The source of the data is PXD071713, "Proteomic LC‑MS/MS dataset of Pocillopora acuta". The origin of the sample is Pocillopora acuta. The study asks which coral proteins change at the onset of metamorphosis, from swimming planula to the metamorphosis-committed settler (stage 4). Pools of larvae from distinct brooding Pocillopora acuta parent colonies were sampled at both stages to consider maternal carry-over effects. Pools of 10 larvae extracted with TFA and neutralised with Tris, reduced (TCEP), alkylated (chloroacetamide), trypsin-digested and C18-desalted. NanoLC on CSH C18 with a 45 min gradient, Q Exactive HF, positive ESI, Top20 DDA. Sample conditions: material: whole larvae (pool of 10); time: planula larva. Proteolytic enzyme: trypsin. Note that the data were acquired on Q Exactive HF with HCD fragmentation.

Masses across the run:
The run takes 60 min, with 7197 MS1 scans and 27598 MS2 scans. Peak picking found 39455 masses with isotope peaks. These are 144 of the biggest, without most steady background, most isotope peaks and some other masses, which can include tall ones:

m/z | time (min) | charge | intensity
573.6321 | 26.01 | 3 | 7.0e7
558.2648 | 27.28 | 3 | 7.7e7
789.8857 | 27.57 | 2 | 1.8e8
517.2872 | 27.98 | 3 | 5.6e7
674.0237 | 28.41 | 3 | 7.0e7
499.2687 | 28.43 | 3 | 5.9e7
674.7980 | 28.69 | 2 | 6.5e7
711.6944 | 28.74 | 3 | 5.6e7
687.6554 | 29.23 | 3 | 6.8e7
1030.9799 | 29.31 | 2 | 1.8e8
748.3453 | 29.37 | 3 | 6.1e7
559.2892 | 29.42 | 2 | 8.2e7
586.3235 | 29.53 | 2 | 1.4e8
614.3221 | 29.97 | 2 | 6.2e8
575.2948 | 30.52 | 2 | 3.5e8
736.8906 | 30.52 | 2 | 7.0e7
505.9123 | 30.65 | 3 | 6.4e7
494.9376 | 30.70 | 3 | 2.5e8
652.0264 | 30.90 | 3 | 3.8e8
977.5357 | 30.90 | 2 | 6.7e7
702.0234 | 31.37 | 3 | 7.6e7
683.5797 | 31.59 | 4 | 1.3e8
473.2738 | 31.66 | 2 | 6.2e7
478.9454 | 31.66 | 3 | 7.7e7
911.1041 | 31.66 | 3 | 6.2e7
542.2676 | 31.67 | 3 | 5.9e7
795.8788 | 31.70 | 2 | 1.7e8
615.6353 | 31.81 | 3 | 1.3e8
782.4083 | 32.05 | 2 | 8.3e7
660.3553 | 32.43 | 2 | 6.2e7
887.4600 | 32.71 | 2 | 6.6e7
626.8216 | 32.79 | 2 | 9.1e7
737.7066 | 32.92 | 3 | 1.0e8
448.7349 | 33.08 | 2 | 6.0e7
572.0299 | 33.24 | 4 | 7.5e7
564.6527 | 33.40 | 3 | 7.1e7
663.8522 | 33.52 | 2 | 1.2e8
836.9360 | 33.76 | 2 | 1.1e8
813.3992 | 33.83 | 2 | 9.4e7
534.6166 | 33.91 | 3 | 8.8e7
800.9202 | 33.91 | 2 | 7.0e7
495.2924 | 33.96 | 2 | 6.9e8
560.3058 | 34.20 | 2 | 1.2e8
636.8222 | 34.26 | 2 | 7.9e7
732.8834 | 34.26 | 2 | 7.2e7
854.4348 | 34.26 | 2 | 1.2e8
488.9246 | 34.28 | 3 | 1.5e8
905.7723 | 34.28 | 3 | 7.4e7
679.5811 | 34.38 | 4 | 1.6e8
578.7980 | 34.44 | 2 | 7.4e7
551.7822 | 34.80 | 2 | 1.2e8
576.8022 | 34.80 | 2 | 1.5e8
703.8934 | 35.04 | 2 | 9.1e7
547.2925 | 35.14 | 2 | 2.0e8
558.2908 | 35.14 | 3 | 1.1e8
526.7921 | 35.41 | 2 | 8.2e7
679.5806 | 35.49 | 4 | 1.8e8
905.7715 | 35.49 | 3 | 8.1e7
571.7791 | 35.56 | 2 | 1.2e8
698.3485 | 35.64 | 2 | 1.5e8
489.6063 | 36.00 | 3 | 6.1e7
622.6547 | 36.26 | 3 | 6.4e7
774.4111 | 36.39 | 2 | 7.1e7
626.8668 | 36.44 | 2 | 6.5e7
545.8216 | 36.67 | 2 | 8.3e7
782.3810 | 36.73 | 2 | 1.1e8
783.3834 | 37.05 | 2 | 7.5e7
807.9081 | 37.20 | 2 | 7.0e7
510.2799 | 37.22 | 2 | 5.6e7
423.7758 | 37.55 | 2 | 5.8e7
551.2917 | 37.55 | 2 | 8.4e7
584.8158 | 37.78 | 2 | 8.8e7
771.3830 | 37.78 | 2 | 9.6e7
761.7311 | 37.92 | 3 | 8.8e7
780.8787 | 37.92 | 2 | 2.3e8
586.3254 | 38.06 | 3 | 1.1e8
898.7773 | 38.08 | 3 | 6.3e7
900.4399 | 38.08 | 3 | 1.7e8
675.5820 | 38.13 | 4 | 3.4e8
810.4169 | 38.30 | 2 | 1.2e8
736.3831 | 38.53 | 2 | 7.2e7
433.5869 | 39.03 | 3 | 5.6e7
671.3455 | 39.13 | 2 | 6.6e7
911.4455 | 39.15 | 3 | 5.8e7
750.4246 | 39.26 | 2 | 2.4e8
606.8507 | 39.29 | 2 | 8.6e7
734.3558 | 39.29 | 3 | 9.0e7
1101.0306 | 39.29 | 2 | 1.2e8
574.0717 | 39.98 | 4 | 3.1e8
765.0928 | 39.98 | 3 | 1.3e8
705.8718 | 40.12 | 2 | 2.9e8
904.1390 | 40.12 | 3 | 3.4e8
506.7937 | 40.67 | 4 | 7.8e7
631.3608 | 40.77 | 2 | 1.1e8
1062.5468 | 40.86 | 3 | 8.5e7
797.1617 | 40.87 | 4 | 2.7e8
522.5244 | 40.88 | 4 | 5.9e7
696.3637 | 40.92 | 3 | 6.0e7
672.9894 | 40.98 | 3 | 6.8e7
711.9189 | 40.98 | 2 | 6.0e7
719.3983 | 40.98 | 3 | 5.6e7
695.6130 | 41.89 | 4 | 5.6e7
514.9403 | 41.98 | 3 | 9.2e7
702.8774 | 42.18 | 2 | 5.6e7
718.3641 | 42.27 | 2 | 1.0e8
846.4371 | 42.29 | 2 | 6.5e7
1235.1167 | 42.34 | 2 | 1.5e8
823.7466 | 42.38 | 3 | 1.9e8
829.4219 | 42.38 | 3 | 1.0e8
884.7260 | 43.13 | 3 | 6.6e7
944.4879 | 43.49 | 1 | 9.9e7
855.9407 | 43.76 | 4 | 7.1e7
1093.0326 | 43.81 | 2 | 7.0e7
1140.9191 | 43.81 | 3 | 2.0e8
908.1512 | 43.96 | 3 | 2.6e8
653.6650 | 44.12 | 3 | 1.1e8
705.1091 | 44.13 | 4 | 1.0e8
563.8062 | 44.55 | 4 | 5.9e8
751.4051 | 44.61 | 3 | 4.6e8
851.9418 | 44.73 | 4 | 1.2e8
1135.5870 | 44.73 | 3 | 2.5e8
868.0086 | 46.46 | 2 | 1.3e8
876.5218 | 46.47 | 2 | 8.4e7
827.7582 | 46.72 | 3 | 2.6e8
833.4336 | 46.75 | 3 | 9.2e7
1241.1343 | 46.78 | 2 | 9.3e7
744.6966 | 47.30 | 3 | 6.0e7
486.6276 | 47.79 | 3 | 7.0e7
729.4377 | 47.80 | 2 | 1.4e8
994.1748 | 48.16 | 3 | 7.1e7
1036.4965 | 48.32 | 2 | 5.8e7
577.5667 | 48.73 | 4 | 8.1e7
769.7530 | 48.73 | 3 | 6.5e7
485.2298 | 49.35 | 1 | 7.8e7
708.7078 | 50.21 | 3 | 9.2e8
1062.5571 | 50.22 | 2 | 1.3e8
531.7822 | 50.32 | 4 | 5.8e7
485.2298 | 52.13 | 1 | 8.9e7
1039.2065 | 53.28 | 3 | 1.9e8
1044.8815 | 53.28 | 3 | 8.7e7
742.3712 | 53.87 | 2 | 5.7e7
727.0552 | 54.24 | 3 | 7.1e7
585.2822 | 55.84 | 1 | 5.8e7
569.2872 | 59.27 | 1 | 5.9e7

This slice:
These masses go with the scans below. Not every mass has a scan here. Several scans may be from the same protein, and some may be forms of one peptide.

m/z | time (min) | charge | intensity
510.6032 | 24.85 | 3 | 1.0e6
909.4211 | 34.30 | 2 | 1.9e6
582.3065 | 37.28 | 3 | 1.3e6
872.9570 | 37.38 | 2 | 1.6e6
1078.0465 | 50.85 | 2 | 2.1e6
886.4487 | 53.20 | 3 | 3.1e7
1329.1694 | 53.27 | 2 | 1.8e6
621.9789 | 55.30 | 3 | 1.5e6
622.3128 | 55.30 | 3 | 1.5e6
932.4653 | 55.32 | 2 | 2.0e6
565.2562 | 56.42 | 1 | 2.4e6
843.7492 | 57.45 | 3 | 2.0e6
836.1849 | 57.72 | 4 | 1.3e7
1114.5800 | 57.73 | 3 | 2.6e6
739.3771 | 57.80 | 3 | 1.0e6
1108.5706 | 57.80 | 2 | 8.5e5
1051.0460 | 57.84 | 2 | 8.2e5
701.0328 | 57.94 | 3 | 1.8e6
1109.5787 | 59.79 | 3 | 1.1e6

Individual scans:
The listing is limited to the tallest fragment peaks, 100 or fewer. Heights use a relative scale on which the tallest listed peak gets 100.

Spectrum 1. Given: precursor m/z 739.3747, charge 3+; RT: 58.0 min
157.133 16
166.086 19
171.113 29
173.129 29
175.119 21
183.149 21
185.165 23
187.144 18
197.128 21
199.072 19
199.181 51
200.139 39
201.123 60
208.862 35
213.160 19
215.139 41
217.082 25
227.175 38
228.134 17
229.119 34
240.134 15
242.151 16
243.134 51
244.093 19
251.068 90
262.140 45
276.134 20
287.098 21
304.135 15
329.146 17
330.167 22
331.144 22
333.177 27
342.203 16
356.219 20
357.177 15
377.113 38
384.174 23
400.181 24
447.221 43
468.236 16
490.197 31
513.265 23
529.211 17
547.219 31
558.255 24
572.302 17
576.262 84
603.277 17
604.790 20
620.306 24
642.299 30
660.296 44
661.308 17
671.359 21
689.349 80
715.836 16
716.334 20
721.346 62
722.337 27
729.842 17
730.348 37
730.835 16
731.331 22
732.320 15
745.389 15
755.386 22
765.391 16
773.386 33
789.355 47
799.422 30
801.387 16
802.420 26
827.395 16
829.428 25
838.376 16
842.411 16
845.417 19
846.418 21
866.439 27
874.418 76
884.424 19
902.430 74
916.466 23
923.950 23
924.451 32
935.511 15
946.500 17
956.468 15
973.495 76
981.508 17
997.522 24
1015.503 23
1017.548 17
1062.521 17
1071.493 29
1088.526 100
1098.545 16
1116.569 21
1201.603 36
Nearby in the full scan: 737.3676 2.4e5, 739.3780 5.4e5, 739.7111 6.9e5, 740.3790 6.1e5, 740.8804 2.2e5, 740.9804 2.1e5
Assigned peaks: b2 at 171.113, y2 at 262.140, internal-DGN at 287.098, internal-SEI at 330.167, b3 at 331.144, y3 at 333.177, internal-LLD at 342.203, internal-EIL at 356.219, internal-IEN at 357.177, internal-C[+57.0215]SE at 377.113, internal-LDGN at 400.181, y4 at 447.221, internal-IC[+57.0215]SE at 490.197, b5-H2O at 529.211, b5 at 547.219, y5-H2O at 558.255, y5 at 576.262, b6 at 660.296, y6 at 689.349, a7 at 745.389, b7 at 773.386, b8-H2O at 884.424, b8 at 902.430, y8 at 916.466, y9-NH3 at 956.468, y9 at 973.495, b9 at 1015.503, y10-NH3 at 1071.493, y10 at 1088.526, y11 at 1201.603
Possible peptides:
1) GIC[+57.0215]SEILELLDGNLIENAKD, 0.99
Protein: 14-3-3 domain-containing protein (pdam_00013981, A0A3M6TIC7, Pocillopora damicornis)

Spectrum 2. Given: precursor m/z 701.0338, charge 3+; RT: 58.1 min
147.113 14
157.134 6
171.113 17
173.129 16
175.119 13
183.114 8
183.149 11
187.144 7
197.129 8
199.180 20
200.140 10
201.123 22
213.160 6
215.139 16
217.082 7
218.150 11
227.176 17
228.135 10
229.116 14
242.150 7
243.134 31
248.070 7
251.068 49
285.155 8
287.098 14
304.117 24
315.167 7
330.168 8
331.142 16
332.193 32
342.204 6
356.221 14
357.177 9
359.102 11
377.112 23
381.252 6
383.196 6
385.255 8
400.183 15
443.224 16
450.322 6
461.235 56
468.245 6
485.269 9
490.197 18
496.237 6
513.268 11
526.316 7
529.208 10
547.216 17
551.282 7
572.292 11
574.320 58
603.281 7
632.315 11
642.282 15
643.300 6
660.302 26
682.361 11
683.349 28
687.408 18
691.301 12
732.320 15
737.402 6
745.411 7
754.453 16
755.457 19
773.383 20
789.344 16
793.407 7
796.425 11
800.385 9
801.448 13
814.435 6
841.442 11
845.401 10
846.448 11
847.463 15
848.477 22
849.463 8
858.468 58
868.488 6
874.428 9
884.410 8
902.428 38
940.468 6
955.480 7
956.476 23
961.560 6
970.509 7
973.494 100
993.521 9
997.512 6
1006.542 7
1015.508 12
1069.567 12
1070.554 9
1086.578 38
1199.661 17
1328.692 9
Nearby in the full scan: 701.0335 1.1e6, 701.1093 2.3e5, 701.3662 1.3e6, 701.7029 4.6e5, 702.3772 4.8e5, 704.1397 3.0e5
Relative to scan 1, this peptide measures about 115.02 Da lighter. The peaks in common include that scan's b2, b3, b5, b6, b7, b8 and b9. Moved by the same mass: scan 1's y2 to 147.113 (y1 here), y3 to 218.150 (y2 here), y4 to 332.193 (y3 here), y5 to 461.235 (y4 here), y6 to 574.320 (y5 here).
Assigned peaks: y1 at 147.113, b2 at 171.113, internal-IL-CO at 199.180, y2-H2O at 200.140, y2-NH3 at 201.123, internal-EI-CO at 215.139, internal-SE at 217.082, y2 at 218.150, internal-IL at 227.176, internal-NL at 228.135, internal-LD at 229.116, internal-EI at 243.134, internal-C[+57.0215]S at 248.070, internal-GNL at 285.155, internal-DGN at 287.098, y3-NH3 at 315.167, internal-SEI at 330.168, b3 at 331.142, y3 at 332.193, internal-LLD at 342.204, internal-IEN at 357.177, internal-C[+57.0215]SE-H2O at 359.102, internal-C[+57.0215]SE at 377.112, internal-LDGN at 400.183, y4-H2O at 443.224, y4 at 461.235, internal-IC[+57.0215]SE at 490.197, b5-H2O at 529.208, b5 at 547.216, y5 at 574.320, b6 at 660.302, y6 at 687.408, b7 at 773.383, y7 at 801.448, y8-NH3 at 841.442, y8 at 858.468, a8 at 874.428, b8-H2O at 884.410, b8 at 902.428, y9-H2O at 955.480, y9-NH3 at 956.476, y9 at 973.494, b9 at 1015.508, y10 at 1086.578, y11 at 1199.661
Possible peptides:
1) GIC[+57.0215]SEILELLDGNLIENAK, 0.99
Protein: 14-3-3 domain-containing protein (pdam_00013981, A0A3M6TIC7, Pocillopora damicornis)

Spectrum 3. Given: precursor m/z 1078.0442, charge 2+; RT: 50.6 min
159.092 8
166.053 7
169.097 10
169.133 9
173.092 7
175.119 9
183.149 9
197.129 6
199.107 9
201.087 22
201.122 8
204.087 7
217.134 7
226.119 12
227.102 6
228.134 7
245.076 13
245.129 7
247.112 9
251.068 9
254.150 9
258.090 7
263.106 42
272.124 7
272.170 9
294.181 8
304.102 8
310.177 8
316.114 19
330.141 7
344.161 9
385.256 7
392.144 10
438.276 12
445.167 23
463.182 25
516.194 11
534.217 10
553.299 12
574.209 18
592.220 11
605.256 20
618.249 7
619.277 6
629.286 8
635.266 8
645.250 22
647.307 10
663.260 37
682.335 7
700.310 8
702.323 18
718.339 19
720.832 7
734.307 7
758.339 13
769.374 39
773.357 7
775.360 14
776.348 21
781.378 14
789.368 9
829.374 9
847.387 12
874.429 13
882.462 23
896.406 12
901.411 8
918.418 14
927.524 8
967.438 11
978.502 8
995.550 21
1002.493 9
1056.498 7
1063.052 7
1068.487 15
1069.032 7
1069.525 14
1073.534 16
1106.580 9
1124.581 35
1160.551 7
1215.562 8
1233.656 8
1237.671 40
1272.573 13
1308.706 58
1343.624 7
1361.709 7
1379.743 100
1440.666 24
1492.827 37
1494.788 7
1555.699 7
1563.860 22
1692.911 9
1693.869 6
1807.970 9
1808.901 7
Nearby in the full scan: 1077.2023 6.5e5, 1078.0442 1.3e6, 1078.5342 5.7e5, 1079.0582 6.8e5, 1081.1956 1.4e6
Assigned peaks: a2 at 173.092, b2 at 201.087, internal-LS at 201.122, internal-DE at 245.076, y2 at 310.177, internal-DEA at 316.114, b3-H2O at 330.141, internal-FDE at 392.144, y3 at 438.276, b4-H2O at 445.167, b4 at 463.182, y4 at 553.299, b5-H2O at 574.209, b5 at 592.220, a6 at 635.266, b6-H2O at 645.250, b6 at 663.260, y5 at 682.335, b7-H2O at 758.339, y6 at 769.374, b7 at 776.348, b8-H2O at 829.374, b8 at 847.387, y7 at 882.462, b9 at 918.418, y8-NH3 at 978.502, y8 at 995.550, p-H2O²⁺ at 1069.032, p-NH3²⁺ at 1069.525, y9-H2O at 1106.580, y9 at 1124.581, b11 at 1160.551, y10 at 1237.671, y11 at 1308.706, y12 at 1379.743, y13 at 1492.827, y14 at 1563.860, y15 at 1692.911
Possible peptides:
1) EAFDEAIAALELLSEDKYK, 0.99
Protein: 14-3-3 domain-containing protein (pdam_00013981, A0A3M6TIC7, Pocillopora damicornis)

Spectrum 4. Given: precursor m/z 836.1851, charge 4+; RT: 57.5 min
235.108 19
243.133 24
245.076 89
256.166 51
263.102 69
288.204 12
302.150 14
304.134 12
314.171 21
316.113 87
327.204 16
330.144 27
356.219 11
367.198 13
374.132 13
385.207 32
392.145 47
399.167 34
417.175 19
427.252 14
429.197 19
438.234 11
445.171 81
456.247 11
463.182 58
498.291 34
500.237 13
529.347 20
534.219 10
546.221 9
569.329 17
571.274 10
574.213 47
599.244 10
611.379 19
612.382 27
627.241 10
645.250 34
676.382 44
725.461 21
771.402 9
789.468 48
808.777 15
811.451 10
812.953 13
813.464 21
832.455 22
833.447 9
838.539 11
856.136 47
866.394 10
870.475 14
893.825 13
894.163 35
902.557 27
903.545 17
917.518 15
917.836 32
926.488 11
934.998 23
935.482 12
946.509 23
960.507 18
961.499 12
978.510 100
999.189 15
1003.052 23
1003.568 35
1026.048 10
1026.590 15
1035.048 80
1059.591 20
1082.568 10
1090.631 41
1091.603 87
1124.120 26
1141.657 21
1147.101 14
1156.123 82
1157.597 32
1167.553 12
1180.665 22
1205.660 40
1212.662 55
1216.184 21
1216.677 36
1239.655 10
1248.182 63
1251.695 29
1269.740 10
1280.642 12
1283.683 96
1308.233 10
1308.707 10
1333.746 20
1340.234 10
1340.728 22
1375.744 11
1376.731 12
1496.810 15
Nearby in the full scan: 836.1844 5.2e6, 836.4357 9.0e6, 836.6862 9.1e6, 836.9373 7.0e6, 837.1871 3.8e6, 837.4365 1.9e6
Assigned peaks: internal-FD-CO at 235.108, internal-LE at 243.133, internal-DE at 245.076, internal-AIA at 256.166, internal-FD at 263.102, y2 at 288.204, internal-EAI at 314.171, internal-DEA at 316.113, internal-AIAA at 327.204, b3-H2O at 330.144, internal-LEL at 356.219, internal-EAIA at 385.207, internal-FDE at 392.145, internal-DEAI at 429.197, b4-H2O at 445.171, b4 at 463.182, y4 at 529.347, b5-H2O at 574.213, y5-CH4SO at 612.382, b6-H2O at 645.250, y5 at 676.382, y6 at 789.468, y20³⁺ at 808.777, y13²⁺ at 812.953, y21³⁺ at 832.455, y22³⁺ at 856.136, y14²⁺ at 870.475, y23³⁺ at 893.825, y23³⁺ iso1 at 894.163, y7 at 902.557, y24³⁺ at 917.518, y15-NH3²⁺ at 926.488, y15²⁺ at 934.998, y16-CH4SO²⁺ at 946.509, y25³⁺ at 960.507, y16²⁺ at 978.510, y17-CH4SO²⁺ at 1003.052, y17-H2O²⁺ at 1026.048, y17²⁺ at 1035.048, y18-CH4SO²⁺ at 1059.591, y18-H2O²⁺ at 1082.568, y9 at 1090.631, y18²⁺ at 1091.603, y19-CH4SO²⁺ at 1124.120, y10-CH4SO at 1141.657, y19-H2O²⁺ at 1147.101, y19²⁺ at 1156.123, y20-CH4SO²⁺ at 1180.665, y10 at 1205.660, y20²⁺ at 1212.662, y21-CH4SO²⁺ at 1216.184, y21-CH4SO²⁺ iso1 at 1216.677, y21-NH3²⁺ at 1239.655, y21²⁺ at 1248.182, y22-CH4SO²⁺ at 1251.695, y22²⁺ at 1283.683, y23-CH4SO²⁺ at 1308.233, y11 at 1333.746, y23²⁺ at 1340.234, y23²⁺ iso1 at 1340.728, y24²⁺ at 1375.744, y12 at 1496.810
Possible peptides:
1) EAFDEAIAALELLSEDKYKDSTLIM[+15.9949]QLLR, 0.99
Protein: 14-3-3 domain-containing protein (pdam_00013981, A0A3M6TIC7, Pocillopora damicornis)

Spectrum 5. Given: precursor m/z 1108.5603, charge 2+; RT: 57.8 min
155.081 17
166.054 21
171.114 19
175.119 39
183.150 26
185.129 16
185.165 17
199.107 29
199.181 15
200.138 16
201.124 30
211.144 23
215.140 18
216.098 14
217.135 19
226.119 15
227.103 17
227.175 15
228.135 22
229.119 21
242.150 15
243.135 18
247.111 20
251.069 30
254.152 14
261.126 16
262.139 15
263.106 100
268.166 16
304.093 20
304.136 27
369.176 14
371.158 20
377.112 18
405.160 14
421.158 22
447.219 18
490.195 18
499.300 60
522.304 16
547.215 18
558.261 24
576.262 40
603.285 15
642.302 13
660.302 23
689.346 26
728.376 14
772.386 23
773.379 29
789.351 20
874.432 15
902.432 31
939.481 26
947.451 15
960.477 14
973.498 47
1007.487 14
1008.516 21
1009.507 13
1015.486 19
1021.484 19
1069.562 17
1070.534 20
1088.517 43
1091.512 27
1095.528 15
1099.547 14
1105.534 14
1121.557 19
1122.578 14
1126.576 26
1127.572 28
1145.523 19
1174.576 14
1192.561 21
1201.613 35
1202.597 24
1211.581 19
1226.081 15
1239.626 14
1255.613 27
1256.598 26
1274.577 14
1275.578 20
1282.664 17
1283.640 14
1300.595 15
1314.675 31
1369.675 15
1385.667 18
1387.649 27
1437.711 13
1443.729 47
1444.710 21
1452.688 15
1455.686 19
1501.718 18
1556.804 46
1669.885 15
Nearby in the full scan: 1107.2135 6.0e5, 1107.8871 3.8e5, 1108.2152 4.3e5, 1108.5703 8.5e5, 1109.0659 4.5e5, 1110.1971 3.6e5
The same neutral mass as scan 1, at another charge and at about the same time. Shared peaks include scan 1's b8, y2, y4, y5, y6, y9, y10 and y11.
Assigned peaks: b2 at 171.114, y2 at 262.139, internal-C[+57.0215]SE at 377.112, y4 at 447.219, internal-IC[+57.0215]SE at 490.195, b5 at 547.215, y5-H2O at 558.261, y5 at 576.262, b6-H2O at 642.302, b6 at 660.302, y6 at 689.346, b7 at 773.379, a8 at 874.432, b8 at 902.432, y9 at 973.498, y10 at 1088.517, p-H2O²⁺ at 1099.547, y11 at 1201.613, y12 at 1314.675, y13 at 1443.729, y14 at 1556.804, y15 at 1669.885
Possible peptides:
1) GIC[+57.0215]SEILELLDGNLIENAKD, 0.99
Protein: 14-3-3 domain-containing protein (pdam_00013981, A0A3M6TIC7, Pocillopora damicornis)

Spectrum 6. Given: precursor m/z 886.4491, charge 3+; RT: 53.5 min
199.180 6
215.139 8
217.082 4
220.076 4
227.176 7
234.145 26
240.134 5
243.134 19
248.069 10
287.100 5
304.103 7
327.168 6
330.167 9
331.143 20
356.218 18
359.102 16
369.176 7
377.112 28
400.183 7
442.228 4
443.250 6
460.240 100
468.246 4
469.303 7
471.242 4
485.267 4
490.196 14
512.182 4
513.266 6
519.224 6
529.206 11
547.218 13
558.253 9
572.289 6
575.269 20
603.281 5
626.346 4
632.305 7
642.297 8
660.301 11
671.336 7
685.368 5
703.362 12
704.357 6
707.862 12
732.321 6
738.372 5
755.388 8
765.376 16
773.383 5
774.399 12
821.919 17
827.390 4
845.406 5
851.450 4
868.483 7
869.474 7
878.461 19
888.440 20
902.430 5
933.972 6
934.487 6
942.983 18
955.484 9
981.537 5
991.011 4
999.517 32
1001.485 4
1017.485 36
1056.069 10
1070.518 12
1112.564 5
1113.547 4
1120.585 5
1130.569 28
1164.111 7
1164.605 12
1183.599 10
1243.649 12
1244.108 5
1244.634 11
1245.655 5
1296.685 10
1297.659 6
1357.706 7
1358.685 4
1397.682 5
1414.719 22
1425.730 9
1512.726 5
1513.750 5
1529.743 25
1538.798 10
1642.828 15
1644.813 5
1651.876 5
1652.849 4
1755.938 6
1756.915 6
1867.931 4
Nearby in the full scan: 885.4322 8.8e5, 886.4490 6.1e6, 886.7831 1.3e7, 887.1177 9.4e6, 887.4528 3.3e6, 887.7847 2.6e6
Relative to scan 5, the neutral mass is about 441.22 Da heavier. The peaks in common include scan 5's b5, b6, b7 and b8. Shifted by that mass: that scan's y2 to 703.362 (y6 here), y4 to 888.440 (y8 here), y5 to 1017.485 (y9 here), y6 to 1130.569 (y10 here), y9 to 1414.719 (y13 here).
Assigned peaks: internal-IL-CO at 199.180, internal-EI-CO at 215.139, internal-SE at 217.082, internal-C[+57.0215]S-CO at 220.076, internal-IL at 227.176, y2 at 234.145, internal-EI at 243.134, internal-C[+57.0215]S at 248.069, internal-DGN at 287.100, internal-SEI at 330.167, b3 at 331.143, internal-EIL at 356.218, internal-C[+57.0215]SE-H2O at 359.102, internal-C[+57.0215]SE at 377.112, internal-LDGN at 400.183, y4-H2O at 442.228, internal-SEIL at 443.250, y4 at 460.240, internal-ILEL at 469.303, internal-ELLD at 471.242, internal-IC[+57.0215]SE at 490.196, a5 at 519.224, b5-H2O at 529.206, b5 at 547.218, y5 at 575.269, a6 at 632.305, b6-H2O at 642.297, b6 at 660.301, y6 at 703.362, y13²⁺ at 707.862, y14²⁺ at 765.376, b7 at 773.383, y7 at 774.399, y15²⁺ at 821.919, y16²⁺ at 878.461, y8 at 888.440, b8 at 902.430, y17-H2O²⁺ at 933.972, y17²⁺ at 942.983, y18-NH3²⁺ at 991.011, y18²⁺ at 999.517, y9 at 1017.485, y19²⁺ at 1056.069, y10-H2O at 1112.564, y10-NH3 at 1113.547, y20²⁺ at 1120.585, y10 at 1130.569, y21²⁺ at 1164.111, y21²⁺ iso1 at 1164.605, y22²⁺ at 1244.108, y12 at 1357.706, y13 at 1414.719, y14-NH3 at 1512.726, y14 at 1529.743, y15 at 1642.828, y17-NH3 at 1867.931
Possible peptides:
1) GIC[+57.0215]SEILELLDGNLIENAKDPESK, 0.99
Protein: 14-3-3 domain-containing protein (pdam_00013981, A0A3M6TIC7, Pocillopora damicornis)

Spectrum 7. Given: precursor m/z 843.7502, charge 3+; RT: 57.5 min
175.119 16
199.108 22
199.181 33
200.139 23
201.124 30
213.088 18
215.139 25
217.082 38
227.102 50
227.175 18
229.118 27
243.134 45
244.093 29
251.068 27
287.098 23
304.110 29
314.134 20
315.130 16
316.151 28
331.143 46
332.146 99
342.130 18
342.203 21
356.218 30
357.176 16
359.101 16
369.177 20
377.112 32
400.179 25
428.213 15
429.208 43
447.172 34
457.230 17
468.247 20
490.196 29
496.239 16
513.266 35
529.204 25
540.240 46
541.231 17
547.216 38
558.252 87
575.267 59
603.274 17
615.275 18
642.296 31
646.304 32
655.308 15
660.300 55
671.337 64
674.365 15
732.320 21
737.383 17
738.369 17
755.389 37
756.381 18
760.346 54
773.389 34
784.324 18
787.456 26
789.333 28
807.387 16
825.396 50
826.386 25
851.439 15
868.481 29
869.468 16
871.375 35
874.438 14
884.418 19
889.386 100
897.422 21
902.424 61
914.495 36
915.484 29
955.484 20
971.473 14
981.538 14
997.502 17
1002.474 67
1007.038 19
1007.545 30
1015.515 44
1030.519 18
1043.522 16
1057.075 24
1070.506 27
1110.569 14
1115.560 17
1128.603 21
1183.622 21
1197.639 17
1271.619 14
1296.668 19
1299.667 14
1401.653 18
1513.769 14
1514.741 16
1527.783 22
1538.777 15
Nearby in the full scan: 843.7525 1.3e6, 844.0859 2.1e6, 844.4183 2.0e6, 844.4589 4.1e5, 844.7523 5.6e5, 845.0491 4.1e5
Compared with scan 6, the neutral mass is about 128.10 Da lighter. Shared peaks include scan 6's b3, b5, b6, b7 and b8. Moved by the same mass: that scan's y4 to 332.146 (y3 here), y5 to 447.172 (y4 here), y6 to 575.267 (y5 here), y7 to 646.304 (y6 here), y8 to 760.346 (y7 here).
Assigned peaks: internal-PE-CO at 199.108, internal-IL-CO at 199.181, internal-AK at 200.139, internal-LD-CO at 201.124, internal-DP at 213.088, internal-EI-CO at 215.139, y2-H2O at 217.082, internal-PE at 227.102, internal-IL at 227.175, internal-LD at 229.118, internal-EI at 243.134, internal-EN at 244.093, internal-DGN at 287.098, y3-H2O at 314.134, internal-ENA at 315.130, b3 at 331.143, y3 at 332.146, internal-DPE at 342.130, internal-LLD at 342.203, internal-EIL at 356.218, internal-IEN at 357.176, internal-C[+57.0215]SE-H2O at 359.101, internal-C[+57.0215]SE at 377.112, internal-LDGN at 400.179, internal-IENA at 428.213, internal-NAKD at 429.208, y4 at 447.172, internal-IC[+57.0215]SE at 490.196, b5-H2O at 529.204, b5 at 547.216, y5 at 575.267, b6-H2O at 642.296, y6 at 646.304, b6 at 660.300, y7 at 760.346, b7 at 773.389, y8-H2O at 871.375, a8 at 874.438, b8-H2O at 884.418, y8 at 889.386, b8 at 902.424, b9-H2O at 997.502, y9 at 1002.474, b9 at 1015.515, b10-H2O at 1110.569, y10 at 1115.560, b10 at 1128.603, y13 at 1401.653, y14 at 1514.741, b14 at 1527.783
Possible peptides:
1) GIC[+57.0215]SEILELLDGNLIENAKDPES, 0.99
Protein: 14-3-3 domain-containing protein (pdam_00013981, A0A3M6TIC7, Pocillopora damicornis)

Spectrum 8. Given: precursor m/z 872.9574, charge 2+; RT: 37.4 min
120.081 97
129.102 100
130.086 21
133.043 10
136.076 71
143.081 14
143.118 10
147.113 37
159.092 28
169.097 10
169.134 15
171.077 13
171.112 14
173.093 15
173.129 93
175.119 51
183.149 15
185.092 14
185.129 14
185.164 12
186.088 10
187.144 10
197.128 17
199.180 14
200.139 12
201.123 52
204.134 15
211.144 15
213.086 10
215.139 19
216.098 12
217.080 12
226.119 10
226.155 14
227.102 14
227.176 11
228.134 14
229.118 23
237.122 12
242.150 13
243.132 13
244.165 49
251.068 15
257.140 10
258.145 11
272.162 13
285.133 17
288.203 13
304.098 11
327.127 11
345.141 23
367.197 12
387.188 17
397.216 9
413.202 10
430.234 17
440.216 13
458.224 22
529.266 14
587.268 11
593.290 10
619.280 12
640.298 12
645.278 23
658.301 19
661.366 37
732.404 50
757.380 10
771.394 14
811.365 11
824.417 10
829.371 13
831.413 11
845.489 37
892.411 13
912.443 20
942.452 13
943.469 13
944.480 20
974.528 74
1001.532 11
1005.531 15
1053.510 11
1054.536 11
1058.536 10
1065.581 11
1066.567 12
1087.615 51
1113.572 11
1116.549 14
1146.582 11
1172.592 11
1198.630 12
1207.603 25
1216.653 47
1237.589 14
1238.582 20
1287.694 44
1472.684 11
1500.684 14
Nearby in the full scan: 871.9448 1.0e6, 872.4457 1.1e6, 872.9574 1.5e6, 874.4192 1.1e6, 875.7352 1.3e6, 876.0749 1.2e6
Assigned peaks: b2 at 143.081, y1 at 175.119, internal-LAS at 272.162, y2 at 288.203, b4-H2O at 327.127, b4 at 345.141, internal-ASDL at 387.188, a5 at 430.234, b5-H2O at 440.216, b5 at 458.224, b6 at 529.266, b7-H2O at 640.298, b7 at 658.301, y6 at 661.366, y7 at 732.404, b8 at 771.394, y8 at 845.489, y9 at 974.528, y10 at 1087.615, y11-H2O at 1198.630, y11 at 1216.653, y12 at 1287.694
Possible peptides:
1) AASDLAEIELASTNAIR, 0.99
Protein: 14-3-3 domain-containing protein (pdam_00013981, A0A3M6TIC7, Pocillopora damicornis)

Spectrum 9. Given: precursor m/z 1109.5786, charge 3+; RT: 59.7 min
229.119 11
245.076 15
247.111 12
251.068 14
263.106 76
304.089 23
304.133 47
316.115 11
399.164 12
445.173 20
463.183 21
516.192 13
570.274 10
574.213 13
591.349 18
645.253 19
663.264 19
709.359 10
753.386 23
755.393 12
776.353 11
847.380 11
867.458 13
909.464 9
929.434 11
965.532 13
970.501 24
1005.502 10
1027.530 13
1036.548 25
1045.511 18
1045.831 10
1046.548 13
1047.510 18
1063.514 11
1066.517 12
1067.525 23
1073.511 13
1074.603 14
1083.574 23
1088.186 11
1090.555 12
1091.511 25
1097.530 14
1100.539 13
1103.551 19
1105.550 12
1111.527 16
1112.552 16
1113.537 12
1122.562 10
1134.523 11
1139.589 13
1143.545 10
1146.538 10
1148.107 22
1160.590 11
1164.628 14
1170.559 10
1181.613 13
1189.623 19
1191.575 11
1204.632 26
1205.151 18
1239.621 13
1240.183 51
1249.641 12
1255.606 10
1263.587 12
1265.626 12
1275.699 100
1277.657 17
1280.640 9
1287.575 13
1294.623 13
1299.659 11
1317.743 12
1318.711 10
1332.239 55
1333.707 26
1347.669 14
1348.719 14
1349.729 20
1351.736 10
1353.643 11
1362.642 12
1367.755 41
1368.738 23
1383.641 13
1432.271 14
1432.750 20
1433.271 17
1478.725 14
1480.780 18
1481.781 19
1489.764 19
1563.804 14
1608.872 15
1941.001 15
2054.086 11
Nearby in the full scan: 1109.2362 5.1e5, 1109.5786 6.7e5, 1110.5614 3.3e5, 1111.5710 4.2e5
Assigned peaks: internal-DEA at 316.115, b4-H2O at 445.173, b4 at 463.183, b5-H2O at 574.213, b6-H2O at 645.253, b6 at 663.264, b7 at 776.353, b8 at 847.380, y16²⁺ at 970.501, y18-H2O²⁺ at 1074.603, y18²⁺ at 1083.574, p-NH3³⁺ at 1103.551, y19-NH3²⁺ at 1139.589, y19²⁺ at 1148.107, y21²⁺ at 1240.183, b12-H2O at 1255.606, y22²⁺ at 1275.699, y11 at 1317.743, y23²⁺ at 1332.239, y24²⁺ at 1367.755, y25²⁺ at 1432.271, y26-H2O²⁺ at 1480.780, y26²⁺ at 1489.764
Possible peptides:
1) EAFDEAIAALELLSEDKYKDSTLIMQLLR via the M+1 peak, 0.90
Protein: 14-3-3 domain-containing protein (pdam_00013981, A0A3M6TIC7, Pocillopora damicornis)

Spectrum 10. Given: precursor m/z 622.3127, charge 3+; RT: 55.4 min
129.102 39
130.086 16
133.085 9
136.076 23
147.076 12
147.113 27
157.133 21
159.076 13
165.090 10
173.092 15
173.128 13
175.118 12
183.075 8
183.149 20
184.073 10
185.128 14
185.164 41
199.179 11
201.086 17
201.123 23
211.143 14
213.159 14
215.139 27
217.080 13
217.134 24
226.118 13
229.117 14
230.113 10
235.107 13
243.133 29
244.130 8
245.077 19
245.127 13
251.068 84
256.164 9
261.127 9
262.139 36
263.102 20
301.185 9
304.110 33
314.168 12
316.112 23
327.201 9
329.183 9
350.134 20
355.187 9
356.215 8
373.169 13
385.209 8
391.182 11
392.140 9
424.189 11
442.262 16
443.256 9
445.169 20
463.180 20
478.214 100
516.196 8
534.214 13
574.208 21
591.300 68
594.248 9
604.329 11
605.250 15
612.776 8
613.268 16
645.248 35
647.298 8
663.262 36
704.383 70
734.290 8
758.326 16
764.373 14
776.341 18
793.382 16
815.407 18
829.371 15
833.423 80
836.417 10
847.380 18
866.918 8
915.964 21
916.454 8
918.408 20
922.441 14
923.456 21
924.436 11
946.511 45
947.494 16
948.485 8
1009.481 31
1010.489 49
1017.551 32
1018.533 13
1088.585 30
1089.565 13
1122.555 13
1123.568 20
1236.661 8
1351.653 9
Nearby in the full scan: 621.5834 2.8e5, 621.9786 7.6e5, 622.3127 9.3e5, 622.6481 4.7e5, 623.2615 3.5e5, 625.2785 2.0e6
Assigned peaks: y1-H2O at 129.102, y1-NH3 at 130.086, y1 at 147.113, internal-AI-CO at 157.133, a2 at 173.092, internal-LS-CO at 173.128, b2-H2O at 183.075, internal-AI at 185.128, b2 at 201.086, internal-LS at 201.123, internal-LE-CO at 215.139, internal-SE at 217.080, internal-FD-CO at 235.107, internal-LE at 243.133, y2-H2O at 244.130, internal-DE at 245.077, internal-AIA at 256.164, y2 at 262.139, internal-FD at 263.102, internal-EAI at 314.168, internal-DEA at 316.112, internal-AIAA at 327.201, internal-LEL at 356.215, y3-H2O at 373.169, internal-EAIA at 385.209, y3 at 391.182, b4-H2O at 445.169, b4 at 463.180, y4 at 478.214, b5-H2O at 574.208, y5 at 591.300, b6-H2O at 645.248, b6 at 663.262, y6 at 704.383, b7-H2O at 758.326, b7 at 776.341, y7-H2O at 815.407, b8-H2O at 829.371, y7 at 833.423, b8 at 847.380, b9 at 918.408, y8 at 946.511, y9 at 1017.551, y10 at 1088.585
Possible peptides:
1) EAFDEAIAALELLSEDK via the M+1 peak, 0.99
Protein: 14-3-3 domain-containing protein (pdam_00013981, A0A3M6TIC7, Pocillopora damicornis)

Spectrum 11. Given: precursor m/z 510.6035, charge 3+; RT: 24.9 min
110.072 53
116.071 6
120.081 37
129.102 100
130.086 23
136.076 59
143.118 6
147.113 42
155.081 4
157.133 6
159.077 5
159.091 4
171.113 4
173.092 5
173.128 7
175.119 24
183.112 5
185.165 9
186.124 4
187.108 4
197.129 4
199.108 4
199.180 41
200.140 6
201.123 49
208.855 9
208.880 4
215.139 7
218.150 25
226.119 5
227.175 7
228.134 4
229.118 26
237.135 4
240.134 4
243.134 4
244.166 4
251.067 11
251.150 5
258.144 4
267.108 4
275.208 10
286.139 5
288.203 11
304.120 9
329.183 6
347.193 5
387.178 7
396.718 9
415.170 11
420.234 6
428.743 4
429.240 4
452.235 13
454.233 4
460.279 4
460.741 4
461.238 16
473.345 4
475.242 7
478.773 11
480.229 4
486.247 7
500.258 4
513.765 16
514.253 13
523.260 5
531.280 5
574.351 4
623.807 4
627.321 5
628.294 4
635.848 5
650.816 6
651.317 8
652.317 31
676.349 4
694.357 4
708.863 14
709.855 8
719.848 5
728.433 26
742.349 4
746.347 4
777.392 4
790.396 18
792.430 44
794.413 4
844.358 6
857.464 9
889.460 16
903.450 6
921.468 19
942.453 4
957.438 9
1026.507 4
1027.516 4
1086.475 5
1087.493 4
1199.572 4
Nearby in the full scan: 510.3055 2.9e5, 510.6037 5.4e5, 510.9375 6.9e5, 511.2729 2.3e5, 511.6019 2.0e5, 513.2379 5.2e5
Assigned peaks: H immonium at 110.072, y1-H2O at 129.102, y1-NH3 at 130.086, Y immonium at 136.076, y1 at 147.113, a2 at 199.180, y2-H2O at 200.140, y2-NH3 at 201.123, y2 at 218.150, b2 at 227.175, internal-LGG at 228.134, y3-H2O at 329.183, y3 at 347.193, internal-GGYH at 415.170, y4 at 460.279, y9²⁺ at 513.765, y11²⁺ at 623.807, y12²⁺ at 652.317, y6 at 676.349, y13²⁺ at 708.863, y7 at 790.396, y8 at 889.460, y9 at 1026.507, y9 iso1 at 1027.516
Possible peptides:
1) ILGGYHVNSELEAK, 0.99
Protein: Apoptosis-inducing factor 1, mitochondrial (PMEA_00033542, A0AAU9W535, Pocillopora meandrina)

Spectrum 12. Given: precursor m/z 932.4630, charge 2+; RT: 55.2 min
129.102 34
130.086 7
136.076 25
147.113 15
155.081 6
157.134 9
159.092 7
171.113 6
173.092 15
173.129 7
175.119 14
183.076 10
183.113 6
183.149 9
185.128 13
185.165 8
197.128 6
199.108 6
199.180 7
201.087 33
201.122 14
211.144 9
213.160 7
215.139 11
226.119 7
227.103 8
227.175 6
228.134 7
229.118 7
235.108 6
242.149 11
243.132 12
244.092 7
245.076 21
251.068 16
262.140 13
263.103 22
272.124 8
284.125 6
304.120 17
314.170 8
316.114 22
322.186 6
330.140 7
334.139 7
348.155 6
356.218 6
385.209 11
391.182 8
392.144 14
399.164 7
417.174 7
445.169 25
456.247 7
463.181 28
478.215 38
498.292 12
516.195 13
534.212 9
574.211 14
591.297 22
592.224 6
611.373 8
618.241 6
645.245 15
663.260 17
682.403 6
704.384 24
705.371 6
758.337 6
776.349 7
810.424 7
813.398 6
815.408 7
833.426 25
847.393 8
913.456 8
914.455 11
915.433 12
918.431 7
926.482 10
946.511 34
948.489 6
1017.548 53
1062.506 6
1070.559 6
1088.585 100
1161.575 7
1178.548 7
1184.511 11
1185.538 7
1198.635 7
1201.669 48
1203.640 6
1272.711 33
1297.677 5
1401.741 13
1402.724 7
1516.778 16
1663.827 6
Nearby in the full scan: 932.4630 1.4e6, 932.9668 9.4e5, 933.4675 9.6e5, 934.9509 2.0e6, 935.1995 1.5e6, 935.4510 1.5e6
Compared with scan 3, this peptide measures about 291.16 Da lighter. The peaks in common include that scan's b2, b4, b5, b6, b7, b8 and b9. Shifted by that mass: that scan's y3 to 147.113 (y1 here), y4 to 262.140 (y2 here), y5 to 391.182 (y3 here), y6 to 478.215 (y4 here), y7 to 591.297 (y5 here).
Assigned peaks: y1-H2O at 129.102, y1-NH3 at 130.086, y1 at 147.113, internal-AI-CO at 157.134, a2 at 173.092, internal-LS-CO at 173.129, b2-H2O at 183.076, internal-LS-H2O at 183.113, internal-AI at 185.128, internal-LL-CO at 199.180, b2 at 201.087, internal-LS at 201.122, internal-LE-CO at 215.139, internal-LL at 227.175, internal-FD-CO at 235.108, internal-LE at 243.132, internal-DE at 245.076, y2 at 262.140, internal-FD at 263.103, internal-EAI at 314.170, internal-DEA at 316.114, internal-AFD at 334.139, b3 at 348.155, internal-LEL at 356.218, internal-EAIA at 385.209, y3 at 391.182, internal-FDE at 392.144, b4-H2O at 445.169, b4 at 463.181, y4 at 478.215, b5-H2O at 574.211, y5 at 591.297, b5 at 592.224, b6-H2O at 645.245, b6 at 663.260, y6 at 704.384, b7-H2O at 758.337, b7 at 776.349, y7-H2O at 815.408, y7 at 833.426, b8 at 847.393, b9 at 918.431, y8 at 946.511, y9 at 1017.548, y10 at 1088.585, y11 at 1201.669, y12 at 1272.711, y13 at 1401.741, y14 at 1516.778, y15 at 1663.827
Possible peptides:
1) EAFDEAIAALELLSEDK, 0.99
Protein: 14-3-3 domain-containing protein (pdam_00013981, A0A3M6TIC7, Pocillopora damicornis)

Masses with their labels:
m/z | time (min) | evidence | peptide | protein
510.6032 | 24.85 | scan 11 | ILGGYHVNSELEAK | Apoptosis-inducing factor 1, mitochondrial (A0AAU9W535)
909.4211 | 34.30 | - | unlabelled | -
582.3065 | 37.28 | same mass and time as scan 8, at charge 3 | AASDLAEIELASTNAIR | 14-3-3 domain-containing protein (A0A3M6TIC7)
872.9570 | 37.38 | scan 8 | AASDLAEIELASTNAIR | 14-3-3 domain-containing protein (A0A3M6TIC7)
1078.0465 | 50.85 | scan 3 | EAFDEAIAALELLSEDKYK | 14-3-3 domain-containing protein (A0A3M6TIC7)
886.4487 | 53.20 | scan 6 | GIC[+57.0215]SEILELLDGNLIENAKDPESK | 14-3-3 domain-containing protein (A0A3M6TIC7)
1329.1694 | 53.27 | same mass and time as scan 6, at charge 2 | GIC[+57.0215]SEILELLDGNLIENAKDPESK | 14-3-3 domain-containing protein (A0A3M6TIC7)
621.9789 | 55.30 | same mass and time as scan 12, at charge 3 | EAFDEAIAALELLSEDK | 14-3-3 domain-containing protein (A0A3M6TIC7)
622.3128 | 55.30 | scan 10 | EAFDEAIAALELLSEDK via the M+1 peak | 14-3-3 domain-containing protein (A0A3M6TIC7)
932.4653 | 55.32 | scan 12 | EAFDEAIAALELLSEDK | 14-3-3 domain-containing protein (A0A3M6TIC7)
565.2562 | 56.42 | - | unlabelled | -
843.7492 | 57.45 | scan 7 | GIC[+57.0215]SEILELLDGNLIENAKDPES | 14-3-3 domain-containing protein (A0A3M6TIC7)
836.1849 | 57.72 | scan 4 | EAFDEAIAALELLSEDKYKDSTLIM[+15.9949]QLLR | 14-3-3 domain-containing protein (A0A3M6TIC7)
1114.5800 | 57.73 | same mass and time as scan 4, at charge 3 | EAFDEAIAALELLSEDKYKDSTLIM[+15.9949]QLLR | 14-3-3 domain-containing protein (A0A3M6TIC7)
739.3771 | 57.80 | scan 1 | GIC[+57.0215]SEILELLDGNLIENAKD | 14-3-3 domain-containing protein (A0A3M6TIC7)
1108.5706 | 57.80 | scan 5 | GIC[+57.0215]SEILELLDGNLIENAKD | 14-3-3 domain-containing protein (A0A3M6TIC7)
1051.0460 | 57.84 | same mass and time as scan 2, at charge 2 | GIC[+57.0215]SEILELLDGNLIENAK | 14-3-3 domain-containing protein (A0A3M6TIC7)
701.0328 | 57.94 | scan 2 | GIC[+57.0215]SEILELLDGNLIENAK | 14-3-3 domain-containing protein (A0A3M6TIC7)
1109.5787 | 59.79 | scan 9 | EAFDEAIAALELLSEDKYKDSTLIMQLLR via the M+1 peak | 14-3-3 domain-containing protein (A0A3M6TIC7)

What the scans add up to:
- Scans 1, 2, 3, 4, 5, 6, 7, 8, 9, 10 and 12: 8 peptides of 14-3-3 domain-containing protein (pdam_00013981, A0A3M6TIC7, Pocillopora damicornis). These scans cover residues 92-115, 197-225 and 280-296 of its 381 residues.